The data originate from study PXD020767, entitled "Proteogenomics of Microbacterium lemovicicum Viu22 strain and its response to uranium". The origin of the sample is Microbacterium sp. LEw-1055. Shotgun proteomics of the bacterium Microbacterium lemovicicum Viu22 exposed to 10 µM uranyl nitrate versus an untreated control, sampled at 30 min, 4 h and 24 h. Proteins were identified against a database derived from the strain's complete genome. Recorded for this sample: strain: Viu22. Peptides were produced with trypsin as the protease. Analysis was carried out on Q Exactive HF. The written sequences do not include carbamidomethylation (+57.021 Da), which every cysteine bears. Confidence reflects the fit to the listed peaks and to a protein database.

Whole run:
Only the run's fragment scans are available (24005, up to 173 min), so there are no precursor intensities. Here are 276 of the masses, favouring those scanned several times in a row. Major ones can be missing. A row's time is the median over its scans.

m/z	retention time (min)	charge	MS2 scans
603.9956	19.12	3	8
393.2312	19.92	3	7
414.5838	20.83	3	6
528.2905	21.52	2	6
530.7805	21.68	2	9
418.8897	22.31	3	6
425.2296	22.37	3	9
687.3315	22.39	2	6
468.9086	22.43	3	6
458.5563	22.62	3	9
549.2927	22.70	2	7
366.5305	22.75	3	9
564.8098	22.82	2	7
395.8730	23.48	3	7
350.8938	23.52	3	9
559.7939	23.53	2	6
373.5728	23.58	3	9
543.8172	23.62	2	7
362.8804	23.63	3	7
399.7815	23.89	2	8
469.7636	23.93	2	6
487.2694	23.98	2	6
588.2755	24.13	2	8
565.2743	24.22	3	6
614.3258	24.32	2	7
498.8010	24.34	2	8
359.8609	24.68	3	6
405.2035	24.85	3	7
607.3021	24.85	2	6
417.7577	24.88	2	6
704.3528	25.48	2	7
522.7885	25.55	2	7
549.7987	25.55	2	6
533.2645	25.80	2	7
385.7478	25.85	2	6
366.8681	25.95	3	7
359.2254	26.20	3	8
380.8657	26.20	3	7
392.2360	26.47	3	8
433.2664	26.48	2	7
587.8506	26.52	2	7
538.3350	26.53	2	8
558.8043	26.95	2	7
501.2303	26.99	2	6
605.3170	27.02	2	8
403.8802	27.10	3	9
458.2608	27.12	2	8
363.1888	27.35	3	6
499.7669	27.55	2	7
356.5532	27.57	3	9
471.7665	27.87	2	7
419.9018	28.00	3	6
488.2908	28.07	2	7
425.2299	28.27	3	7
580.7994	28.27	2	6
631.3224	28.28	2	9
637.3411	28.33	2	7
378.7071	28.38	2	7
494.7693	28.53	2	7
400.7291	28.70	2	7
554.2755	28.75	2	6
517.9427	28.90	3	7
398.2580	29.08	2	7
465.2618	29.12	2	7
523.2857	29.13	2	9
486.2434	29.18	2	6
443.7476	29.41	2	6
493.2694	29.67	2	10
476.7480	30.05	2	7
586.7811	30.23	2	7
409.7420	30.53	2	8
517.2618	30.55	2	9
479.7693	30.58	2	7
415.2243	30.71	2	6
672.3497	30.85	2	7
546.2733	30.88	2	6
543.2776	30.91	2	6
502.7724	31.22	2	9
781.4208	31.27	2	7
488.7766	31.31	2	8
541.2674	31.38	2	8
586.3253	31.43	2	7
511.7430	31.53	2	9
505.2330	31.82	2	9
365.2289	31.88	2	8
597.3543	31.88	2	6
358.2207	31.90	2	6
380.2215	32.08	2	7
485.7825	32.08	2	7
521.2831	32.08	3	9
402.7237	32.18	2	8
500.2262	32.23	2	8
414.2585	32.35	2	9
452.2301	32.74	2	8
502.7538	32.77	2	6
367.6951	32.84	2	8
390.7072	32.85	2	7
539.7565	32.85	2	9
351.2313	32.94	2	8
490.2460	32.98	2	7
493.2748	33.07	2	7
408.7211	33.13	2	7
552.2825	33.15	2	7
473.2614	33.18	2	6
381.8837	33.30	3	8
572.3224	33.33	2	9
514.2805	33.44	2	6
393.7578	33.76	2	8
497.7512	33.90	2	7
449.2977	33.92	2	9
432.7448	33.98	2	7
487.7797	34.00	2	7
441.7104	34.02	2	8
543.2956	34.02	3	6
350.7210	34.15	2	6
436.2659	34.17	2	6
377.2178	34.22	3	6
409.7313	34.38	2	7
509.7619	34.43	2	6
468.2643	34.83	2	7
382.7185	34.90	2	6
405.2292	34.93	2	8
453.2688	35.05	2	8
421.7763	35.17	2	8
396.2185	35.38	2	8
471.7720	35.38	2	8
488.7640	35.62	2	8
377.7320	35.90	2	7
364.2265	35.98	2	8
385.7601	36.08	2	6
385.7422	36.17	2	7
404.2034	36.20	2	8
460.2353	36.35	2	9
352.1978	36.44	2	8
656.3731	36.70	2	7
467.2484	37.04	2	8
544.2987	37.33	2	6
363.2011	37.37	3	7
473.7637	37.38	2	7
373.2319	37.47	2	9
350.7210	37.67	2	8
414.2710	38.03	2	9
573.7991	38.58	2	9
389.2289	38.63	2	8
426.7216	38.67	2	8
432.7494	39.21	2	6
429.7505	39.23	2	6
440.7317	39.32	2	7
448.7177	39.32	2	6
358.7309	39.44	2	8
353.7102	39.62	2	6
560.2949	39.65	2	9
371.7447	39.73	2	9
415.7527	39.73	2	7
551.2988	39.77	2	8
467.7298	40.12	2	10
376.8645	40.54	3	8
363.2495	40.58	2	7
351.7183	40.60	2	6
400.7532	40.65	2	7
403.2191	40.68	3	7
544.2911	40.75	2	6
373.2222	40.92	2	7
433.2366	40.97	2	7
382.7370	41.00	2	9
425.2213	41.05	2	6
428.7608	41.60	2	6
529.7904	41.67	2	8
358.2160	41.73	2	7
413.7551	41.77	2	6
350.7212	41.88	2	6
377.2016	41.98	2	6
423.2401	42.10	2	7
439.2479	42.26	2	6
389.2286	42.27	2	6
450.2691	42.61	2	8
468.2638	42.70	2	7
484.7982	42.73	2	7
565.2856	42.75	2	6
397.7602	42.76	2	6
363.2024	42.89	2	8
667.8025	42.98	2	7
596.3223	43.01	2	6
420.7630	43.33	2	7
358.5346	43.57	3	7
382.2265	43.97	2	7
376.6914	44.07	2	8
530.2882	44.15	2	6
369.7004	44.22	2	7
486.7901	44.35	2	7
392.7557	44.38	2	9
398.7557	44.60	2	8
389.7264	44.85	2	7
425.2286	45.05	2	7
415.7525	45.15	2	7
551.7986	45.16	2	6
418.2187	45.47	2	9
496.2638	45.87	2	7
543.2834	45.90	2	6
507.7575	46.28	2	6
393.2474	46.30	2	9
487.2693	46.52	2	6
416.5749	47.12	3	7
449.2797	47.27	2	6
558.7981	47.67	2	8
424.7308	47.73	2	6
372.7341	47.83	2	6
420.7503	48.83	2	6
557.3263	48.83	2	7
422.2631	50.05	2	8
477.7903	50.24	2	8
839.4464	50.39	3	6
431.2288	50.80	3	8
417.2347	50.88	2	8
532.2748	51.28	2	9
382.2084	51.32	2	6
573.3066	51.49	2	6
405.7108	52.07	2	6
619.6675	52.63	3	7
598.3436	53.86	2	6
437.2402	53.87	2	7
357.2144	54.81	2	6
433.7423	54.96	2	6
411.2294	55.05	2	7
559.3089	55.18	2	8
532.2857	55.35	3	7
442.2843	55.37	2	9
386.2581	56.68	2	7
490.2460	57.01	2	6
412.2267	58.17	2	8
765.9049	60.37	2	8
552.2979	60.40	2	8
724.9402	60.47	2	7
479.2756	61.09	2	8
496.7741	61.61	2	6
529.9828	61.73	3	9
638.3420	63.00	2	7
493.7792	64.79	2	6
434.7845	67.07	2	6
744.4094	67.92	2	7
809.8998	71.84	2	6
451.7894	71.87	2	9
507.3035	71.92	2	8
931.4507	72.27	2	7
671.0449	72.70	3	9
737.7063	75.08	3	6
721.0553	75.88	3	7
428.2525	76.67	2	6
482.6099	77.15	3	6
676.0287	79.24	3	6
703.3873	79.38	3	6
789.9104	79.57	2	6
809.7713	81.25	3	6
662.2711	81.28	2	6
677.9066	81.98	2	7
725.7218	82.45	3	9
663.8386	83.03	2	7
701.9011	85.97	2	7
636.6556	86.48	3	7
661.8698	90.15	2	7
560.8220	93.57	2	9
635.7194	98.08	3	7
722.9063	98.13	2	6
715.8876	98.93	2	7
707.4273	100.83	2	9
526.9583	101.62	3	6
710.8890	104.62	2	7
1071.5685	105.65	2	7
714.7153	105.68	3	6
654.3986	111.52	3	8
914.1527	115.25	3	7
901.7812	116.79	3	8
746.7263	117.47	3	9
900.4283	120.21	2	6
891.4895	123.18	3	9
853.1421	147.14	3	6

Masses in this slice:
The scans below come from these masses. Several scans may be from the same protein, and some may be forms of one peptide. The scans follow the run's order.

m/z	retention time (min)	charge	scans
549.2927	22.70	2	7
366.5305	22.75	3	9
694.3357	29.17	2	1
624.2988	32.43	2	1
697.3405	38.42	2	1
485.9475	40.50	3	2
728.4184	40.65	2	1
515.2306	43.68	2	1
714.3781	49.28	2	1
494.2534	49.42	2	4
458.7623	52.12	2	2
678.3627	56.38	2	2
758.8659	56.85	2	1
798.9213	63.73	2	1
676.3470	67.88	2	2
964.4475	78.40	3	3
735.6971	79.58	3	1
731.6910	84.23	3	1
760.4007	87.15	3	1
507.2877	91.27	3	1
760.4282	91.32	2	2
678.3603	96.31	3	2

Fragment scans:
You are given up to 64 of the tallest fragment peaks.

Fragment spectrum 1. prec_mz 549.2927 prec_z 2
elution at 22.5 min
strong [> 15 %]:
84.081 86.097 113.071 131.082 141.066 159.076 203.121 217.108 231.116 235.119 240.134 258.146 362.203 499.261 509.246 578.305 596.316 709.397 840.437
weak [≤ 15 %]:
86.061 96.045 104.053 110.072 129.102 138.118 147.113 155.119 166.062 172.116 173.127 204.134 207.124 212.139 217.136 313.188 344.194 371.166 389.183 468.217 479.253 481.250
Fragment ions: Imm-K-NH3 at 84.081 | Imm-L/I at 86.097 | Imm-M at 104.053 | Imm-H at 110.072 | y1-H2O at 129.102 | a2 at 131.082 | b2-H2O at 141.066 | y1 at 147.113 | b2 at 159.076 | VM-CO internal at 203.121 | y2 at 204.134 | PH-CO internal at 207.124 | VM internal at 231.116 | PH internal at 235.119 | b3-H2O at 240.134 | b3 at 258.146 | y4-H2O at 344.194 | y4 at 362.203 | b4 at 389.183 | y5-H2O at 481.250 | y5 at 499.261 | y6-H2O at 578.305 | y6 at 596.316 | y7 at 709.397 | y8 at 840.437
Proposed peptide: GTVMLPHGTGK [99%]

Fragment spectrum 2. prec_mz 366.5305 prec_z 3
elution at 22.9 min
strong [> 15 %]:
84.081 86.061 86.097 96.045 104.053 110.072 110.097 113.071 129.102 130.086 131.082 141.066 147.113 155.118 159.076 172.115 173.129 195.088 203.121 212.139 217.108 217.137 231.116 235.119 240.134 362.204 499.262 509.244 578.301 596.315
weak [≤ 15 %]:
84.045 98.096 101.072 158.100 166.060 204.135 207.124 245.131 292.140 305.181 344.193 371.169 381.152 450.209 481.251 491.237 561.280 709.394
The same neutral mass as scan 1, in a different charge state and at about the same time. Shared peaks include that scan's b2, y1, y2, y4, y5, y6 and y7.
Fragment ions: Imm-K-NH3 at 84.081 | Imm-L/I at 86.097 | Imm-M at 104.053 | Imm-H at 110.072 | y1-H2O at 129.102 | y1-NH3 at 130.086 | a2 at 131.082 | b2-H2O at 141.066 | y1 at 147.113 | b2 at 159.076 | y2 at 204.135 | b3-H2O at 240.134 | PHG internal at 292.140 | y3 at 305.181 | y4-H2O at 344.193 | y4 at 362.204 | PHGTG internal at 450.209 | y5-H2O at 481.251 | y5 at 499.262 | y6-H2O at 578.301 | y6 at 596.315 | y7 at 709.394
Proposed peptide: GTVMLPHGTGK [99%]

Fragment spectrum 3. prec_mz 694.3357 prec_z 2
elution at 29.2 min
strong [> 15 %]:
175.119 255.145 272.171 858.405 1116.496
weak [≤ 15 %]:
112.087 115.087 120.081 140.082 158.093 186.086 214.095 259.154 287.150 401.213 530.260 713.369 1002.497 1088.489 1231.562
Fragment ions: Imm-R-NH3 at 112.087 | Imm-F at 120.081 | y1-NH3 at 158.093 | y1 at 175.119 | y2-NH3 at 255.145 | y2 at 272.171 | b2-NH3 at 287.150 | y3 at 401.213 | y4 at 530.260 | b7 at 858.405 | b9 at 1116.496 | y10 at 1231.562
Proposed peptide: RFNPEVDEEPR [99%]

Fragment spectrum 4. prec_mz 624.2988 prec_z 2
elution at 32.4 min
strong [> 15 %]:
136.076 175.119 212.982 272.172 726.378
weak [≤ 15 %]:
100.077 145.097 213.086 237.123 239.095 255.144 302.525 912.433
Fragment ions: Imm-Y at 136.076 | a2 at 145.097 | y1 at 175.119 | y2-NH3 at 255.144 | y2 at 272.172 | y6 at 726.378 | y8 at 912.433
Proposed peptide: ATYGEPVEEPR [90%]

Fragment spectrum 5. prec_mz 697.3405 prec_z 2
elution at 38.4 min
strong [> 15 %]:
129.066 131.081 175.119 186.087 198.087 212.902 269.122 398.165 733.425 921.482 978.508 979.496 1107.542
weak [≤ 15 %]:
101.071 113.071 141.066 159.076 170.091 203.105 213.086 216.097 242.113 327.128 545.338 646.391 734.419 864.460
Fragment ions: a2 at 101.071 | b2 at 129.066 | GT-CO internal at 131.081 | GT-H2O internal at 141.066 | GT internal at 159.076 | y1 at 175.119 | b3 at 186.087 | GGT-H2O internal at 198.087 | GGT internal at 216.097 | b4-H2O at 269.122 | b5-H2O at 398.165 | y5 at 545.338 | y6 at 646.391 | y7 at 733.425 | y8 at 864.460 | y9 at 921.482 | y10 at 978.508 | y11 at 1107.542
Proposed peptide: AGGTEGGMSTGTVLR [99%]
From: Chorismate synthase (aroC, A0ACD4BB37, Microbacterium maritypicum)

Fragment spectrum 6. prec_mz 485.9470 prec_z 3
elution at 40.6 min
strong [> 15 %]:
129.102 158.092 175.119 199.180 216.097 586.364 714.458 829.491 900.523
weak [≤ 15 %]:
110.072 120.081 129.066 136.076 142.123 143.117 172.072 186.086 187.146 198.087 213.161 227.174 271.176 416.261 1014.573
Fragment ions: y1-NH3 at 158.092 | y1 at 175.119 | NA internal at 186.086 | TN-H2O internal at 198.087 | a2 at 199.180 | TN internal at 216.097 | b2 at 227.174 | y2-NH3 at 271.176 | y3 at 416.261 | y5 at 586.364 | y6 at 714.458 | y7 at 829.491 | y8 at 900.523 | y9 at 1014.573
Proposed peptide: LLTNNADKVAQLR [99%]

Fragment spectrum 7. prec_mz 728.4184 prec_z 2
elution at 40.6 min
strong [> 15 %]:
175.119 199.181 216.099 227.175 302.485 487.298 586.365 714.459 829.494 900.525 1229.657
Same neutral mass as scan 6, at another charge and at about the same time. Shared peaks include that scan's b2, y1, y5, y6, y7 and y8.
Fragment ions: y1 at 175.119 | a2 at 199.181 | TN internal at 216.099 | b2 at 227.175 | y4 at 487.298 | y5 at 586.365 | y6 at 714.459 | y7 at 829.494 | y8 at 900.525 | y11 at 1229.657
Proposed peptide: LLTNNADKVAQLR [99%]

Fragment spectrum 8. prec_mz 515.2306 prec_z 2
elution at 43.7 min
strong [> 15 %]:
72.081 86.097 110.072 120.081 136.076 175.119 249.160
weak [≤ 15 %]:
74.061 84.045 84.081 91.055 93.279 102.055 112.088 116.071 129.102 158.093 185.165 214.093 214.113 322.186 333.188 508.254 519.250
Fragment ions: nothing assigned
Proposed peptide: none found

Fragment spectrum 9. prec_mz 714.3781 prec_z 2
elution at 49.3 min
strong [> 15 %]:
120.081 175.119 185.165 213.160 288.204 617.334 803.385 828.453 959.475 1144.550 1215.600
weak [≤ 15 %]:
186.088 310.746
Fragment ions: y1 at 175.119 | a2 at 185.165 | AGG internal at 186.088 | b2 at 213.160 | y5 at 617.334 | y7 at 803.385 | y9 at 959.475 | y12 at 1144.550 | y13 at 1215.600
Proposed peptide: LVAGGAGVADAEIER [90%]

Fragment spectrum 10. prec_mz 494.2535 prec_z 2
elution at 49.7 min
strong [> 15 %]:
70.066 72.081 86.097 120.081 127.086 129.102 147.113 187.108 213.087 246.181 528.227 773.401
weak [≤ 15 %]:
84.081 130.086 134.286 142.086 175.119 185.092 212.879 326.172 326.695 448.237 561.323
Fragment ions: Imm-P at 70.066 | Imm-V at 72.081 | Imm-K-NH3 at 84.081 | Imm-L/I at 86.097 | y1-H2O at 129.102 | y1-NH3 at 130.086 | y1 at 147.113 | PD-CO internal at 185.092 | a2 at 187.108 | PD internal at 213.087 | y2 at 246.181 | PDI internal at 326.172 | y4 at 448.237 | PDISD internal at 528.227 | y5 at 561.323 | y7 at 773.401
Proposed peptide: DVPDISDVK [99%]

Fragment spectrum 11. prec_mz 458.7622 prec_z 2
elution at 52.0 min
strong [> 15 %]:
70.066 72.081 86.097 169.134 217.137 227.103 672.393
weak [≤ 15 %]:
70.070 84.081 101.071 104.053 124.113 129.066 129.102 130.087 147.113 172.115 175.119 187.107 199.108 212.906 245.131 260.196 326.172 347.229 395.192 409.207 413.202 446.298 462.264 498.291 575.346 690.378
Fragment ions: Imm-P at 70.066 | Imm-V at 72.081 | Imm-K-NH3 at 84.081 | Imm-L/I at 86.097 | Imm-M at 104.053 | y1-H2O at 129.102 | y1-NH3 at 130.087 | y1 at 147.113 | VS internal at 187.107 | PE-CO internal at 199.108 | a2 at 217.137 | PE internal at 227.103 | b2 at 245.131 | y2 at 260.196 | PEV internal at 326.172 | y3 at 347.229 | PEVS internal at 413.202 | y4 at 446.298 | y5 at 575.346 | y6 at 672.393
Proposed peptide: IMPEVSLK [99%]

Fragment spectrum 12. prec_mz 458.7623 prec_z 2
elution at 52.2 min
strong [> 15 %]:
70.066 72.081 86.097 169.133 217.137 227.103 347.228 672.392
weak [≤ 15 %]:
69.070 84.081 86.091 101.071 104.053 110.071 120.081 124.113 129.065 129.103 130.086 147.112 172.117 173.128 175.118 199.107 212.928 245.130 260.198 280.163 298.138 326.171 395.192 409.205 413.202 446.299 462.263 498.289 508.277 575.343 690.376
Same precursor as scan 11 and at about the same time. Shared peaks include scan 11's b2, y1, y2, y3, y4, y5 and y6.
Fragment ions: Imm-P at 70.066 | Imm-V at 72.081 | Imm-K-NH3 at 84.081 | Imm-L/I at 86.097 | Imm-M at 104.053 | y1-H2O at 129.103 | y1-NH3 at 130.086 | y1 at 147.112 | PE-CO internal at 199.107 | a2 at 217.137 | PE internal at 227.103 | b2 at 245.130 | y2 at 260.198 | PEV internal at 326.171 | y3 at 347.228 | PEVS internal at 413.202 | y4 at 446.299 | y5 at 575.343 | y6 at 672.392
Proposed peptide: IMPEVSLK [99%]

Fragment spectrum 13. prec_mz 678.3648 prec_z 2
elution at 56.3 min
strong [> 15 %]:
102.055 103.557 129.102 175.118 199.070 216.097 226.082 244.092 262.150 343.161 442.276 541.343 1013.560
Fragment ions: Imm-E at 102.055 | y1 at 175.118 | a2 at 216.097 | b2-H2O at 226.082 | b2 at 244.092 | b3 at 343.161 | y4 at 442.276 | y5 at 541.343 | y9 at 1013.560
Proposed peptide: NEVEETIVPVAR [90%]

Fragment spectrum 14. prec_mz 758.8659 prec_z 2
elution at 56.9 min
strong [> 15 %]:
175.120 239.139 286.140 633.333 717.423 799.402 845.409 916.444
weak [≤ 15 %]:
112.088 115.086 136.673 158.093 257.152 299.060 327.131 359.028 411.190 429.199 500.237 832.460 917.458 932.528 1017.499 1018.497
Fragment ions: Imm-R-NH3 at 112.088 | y1-NH3 at 158.093 | y1 at 175.120 | b2-H2O at 239.139 | b2 at 257.152 | LGD internal at 286.140 | b4-H2O at 411.190 | b4 at 429.199 | b5 at 500.237 | y7 at 633.333 | y9 at 845.409 | y10 at 916.444 | y11 at 1017.499 | y11+i at 1018.497
Proposed peptide: (ac)-TLGDATAPDAAASTGR [90%]

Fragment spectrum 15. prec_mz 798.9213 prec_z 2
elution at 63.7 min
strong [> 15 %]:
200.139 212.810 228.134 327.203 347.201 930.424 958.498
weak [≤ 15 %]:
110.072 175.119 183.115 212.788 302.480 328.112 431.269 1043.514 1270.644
Fragment ions: y1 at 175.119 | a2 at 200.139 | b2 at 228.134 | b3 at 327.203 | y3 at 347.201 | y9 at 930.424 | y10 at 1043.514 | y12 at 1270.644
Proposed peptide: NIVVQIPGQADDATR [90%]
From: Protein translocase subunit SecD (secD, A0A2T7WEJ2, Microbacterium testaceum)

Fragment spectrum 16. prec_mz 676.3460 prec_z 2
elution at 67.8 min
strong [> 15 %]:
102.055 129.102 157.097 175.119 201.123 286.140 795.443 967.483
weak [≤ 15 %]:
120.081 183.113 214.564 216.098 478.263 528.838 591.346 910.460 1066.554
Fragment ions: Imm-E at 102.055 | Imm-F at 120.081 | a2 at 129.102 | b2 at 157.097 | y1 at 175.119 | b3 at 286.140 | y4 at 478.263 | y5 at 591.346 | y7 at 795.443 | y8 at 910.460 | y9 at 967.483 | y10 at 1066.554
Proposed peptide: GVEVGDGFLTTTR [99%]
From: a variant or close relative of Chorismate synthase (aroC, A0ACD4BB37, Microbacterium maritypicum)

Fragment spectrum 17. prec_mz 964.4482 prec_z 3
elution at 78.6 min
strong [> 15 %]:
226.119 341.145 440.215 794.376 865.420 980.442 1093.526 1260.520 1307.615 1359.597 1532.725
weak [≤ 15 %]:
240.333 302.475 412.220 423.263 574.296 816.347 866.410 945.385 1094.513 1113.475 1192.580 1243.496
Fragment ions: PQ internal at 226.119 | PQD internal at 341.145 | VPQD internal at 440.215 | y5 at 574.296 | y7 at 794.376 | b7 at 816.347 | y8 at 865.420 | b8 at 945.385 | y9 at 980.442 | y10 at 1093.526 | b10-H2O at 1113.475 | y11 at 1192.580 | b11-NH3 at 1243.496 | b11 at 1260.520 | y12 at 1307.615 | b12 at 1359.597 | y14 at 1532.725
Proposed peptide: YNGMNHVESVEVPQDVLDAGYAEQAR [90%]

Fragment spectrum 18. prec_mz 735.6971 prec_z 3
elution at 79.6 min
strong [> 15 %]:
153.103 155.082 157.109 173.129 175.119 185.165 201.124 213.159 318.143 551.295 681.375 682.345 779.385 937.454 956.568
Fragment ions: PG internal at 155.082 | y1-H2O at 157.109 | y1 at 175.119 | a2 at 185.165 | b2 at 213.159 | PGY internal at 318.143 | y4 at 551.295 | y5 at 682.345 | y6 at 779.385 | y8 at 937.454
Proposed peptide: VLNFDKAPGYYGTPMQFTR [90%]

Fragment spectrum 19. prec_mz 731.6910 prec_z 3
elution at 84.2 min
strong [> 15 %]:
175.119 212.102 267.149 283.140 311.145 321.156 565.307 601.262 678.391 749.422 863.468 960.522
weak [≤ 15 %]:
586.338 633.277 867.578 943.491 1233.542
Fragment ions: y1 at 175.119 | PN internal at 212.102 | a2 at 267.149 | PNA internal at 283.140 | y2-NH3 at 321.156 | y5 at 565.307 | PLSGMD internal at 601.262 | b6 at 633.277 | y6 at 678.391 | y7 at 749.422 | y8 at 863.468 | y9-NH3 at 943.491 | y9 at 960.522 | b12 at 1233.542
Proposed peptide: FFGSGHPLSGMDPNALGAVYR [90%]
From: Protein translocase subunit SecD (secD, A0A2T7WEJ2, Microbacterium testaceum)

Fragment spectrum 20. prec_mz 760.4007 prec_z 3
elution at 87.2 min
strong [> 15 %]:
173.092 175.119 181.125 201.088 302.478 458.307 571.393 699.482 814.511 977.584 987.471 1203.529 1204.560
Fragment ions: a2 at 173.092 | y1 at 175.119 | b2 at 201.088 | y4 at 458.307 | y5 at 571.393 | y6 at 699.482 | y7 at 814.511 | y8 at 977.584 | b9 at 987.471 | b11 at 1203.529
Proposed peptide: AEETADRTLTDVYDKIGLLR [90%]

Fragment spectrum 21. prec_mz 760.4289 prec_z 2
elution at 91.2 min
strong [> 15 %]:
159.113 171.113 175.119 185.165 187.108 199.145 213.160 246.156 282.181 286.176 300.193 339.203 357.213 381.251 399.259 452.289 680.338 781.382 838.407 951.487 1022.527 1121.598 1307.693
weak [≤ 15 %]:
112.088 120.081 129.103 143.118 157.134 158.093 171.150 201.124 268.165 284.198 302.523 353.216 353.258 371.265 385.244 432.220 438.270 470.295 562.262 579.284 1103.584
Fragment ions: Imm-R-NH3 at 112.088 | Imm-F at 120.081 | VA-CO internal at 143.118 | y1-NH3 at 158.093 | SV-CO internal at 159.113 | VA internal at 171.113 | VV-CO internal at 171.150 | y1 at 175.119 | a2 at 185.165 | SV internal at 187.108 | VV internal at 199.145 | LS internal at 201.124 | b2 at 213.160 | y2 at 246.156 | SVV-H2O internal at 268.165 | b3-H2O at 282.181 | VAL internal at 284.198 | SVV internal at 286.176 | b3 at 300.193 | SVVA internal at 357.213 | a4 at 371.265 | b4-H2O at 381.251 | b4 at 399.259 | y4 at 432.220 | y5-NH3 at 562.262 | y5 at 579.284 | y6 at 680.338 | y7 at 781.382 | y8 at 838.407 | y9 at 951.487 | y10 at 1022.527 | y11-H2O at 1103.584 | y11 at 1121.598 | y13 at 1307.693
Proposed peptide: VLSVVALGTTFGEAR [99%]

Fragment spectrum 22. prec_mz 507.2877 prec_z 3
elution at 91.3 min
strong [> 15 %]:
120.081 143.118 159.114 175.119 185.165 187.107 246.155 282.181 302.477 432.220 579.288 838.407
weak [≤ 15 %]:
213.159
Same neutral mass as scan 21, in a different charge state and at about the same time. The peaks in common include that scan's b2, y1, y2, y4, y5 and y8.
Fragment ions: Imm-F at 120.081 | SV-CO internal at 159.114 | y1 at 175.119 | a2 at 185.165 | SV internal at 187.107 | b2 at 213.159 | y2 at 246.155 | b3-H2O at 282.181 | y4 at 432.220 | y5 at 579.288 | y8 at 838.407
Proposed peptide: VLSVVALGTTFGEAR [90%]

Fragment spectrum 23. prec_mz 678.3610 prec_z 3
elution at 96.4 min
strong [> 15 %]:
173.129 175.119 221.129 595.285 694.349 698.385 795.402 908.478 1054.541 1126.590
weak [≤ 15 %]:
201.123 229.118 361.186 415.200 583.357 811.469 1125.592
Fragment ions: TV-CO internal at 173.129 | y1 at 175.119 | TV internal at 201.123 | ID internal at 229.118 | y3 at 361.186 | b5 at 583.357 | y5 at 595.285 | y6 at 694.349 | b6 at 698.385 | y7 at 795.402 | b7 at 811.469 | y8 at 908.478 | b11 at 1125.592 | b11+i at 1126.590
Proposed peptide: VRDVIDLAGDAITVYAGER [99%]

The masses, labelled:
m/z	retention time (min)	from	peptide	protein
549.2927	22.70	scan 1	GTVMLPHGTGK	-
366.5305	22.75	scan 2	GTVMLPHGTGK	-
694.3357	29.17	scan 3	RFNPEVDEEPR	-
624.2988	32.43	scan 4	ATYGEPVEEPR	-
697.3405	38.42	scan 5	AGGTEGGMSTGTVLR	aroC
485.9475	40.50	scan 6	LLTNNADKVAQLR	-
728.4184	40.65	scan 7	LLTNNADKVAQLR	-
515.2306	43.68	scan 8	not assigned	-
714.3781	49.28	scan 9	LVAGGAGVADAEIER	-
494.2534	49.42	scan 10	DVPDISDVK	-
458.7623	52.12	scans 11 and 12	IMPEVSLK	-
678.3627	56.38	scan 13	NEVEETIVPVAR	-
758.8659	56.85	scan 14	(ac)-TLGDATAPDAAASTGR	-
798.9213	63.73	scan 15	NIVVQIPGQADDATR	secD
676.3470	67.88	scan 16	GVEVGDGFLTTTR	a variant or close relative of aroC
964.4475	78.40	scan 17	YNGMNHVESVEVPQDVLDAGYAEQAR	-
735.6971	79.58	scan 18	VLNFDKAPGYYGTPMQFTR	-
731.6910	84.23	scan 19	FFGSGHPLSGMDPNALGAVYR	secD
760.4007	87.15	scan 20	AEETADRTLTDVYDKIGLLR	-
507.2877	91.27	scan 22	VLSVVALGTTFGEAR	-
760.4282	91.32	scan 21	VLSVVALGTTFGEAR	-
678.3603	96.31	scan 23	VRDVIDLAGDAITVYAGER	-

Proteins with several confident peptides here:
- Scans 5 and 16: 2 peptides of Chorismate synthase (aroC, A0ACD4BB37, Microbacterium maritypicum) or of its close relatives.
- Scans 15 and 19: 2 peptides of Protein translocase subunit SecD (secD, A0A2T7WEJ2, Microbacterium testaceum). These scans cover residues 99-113 and 497-517 of its 568 residues.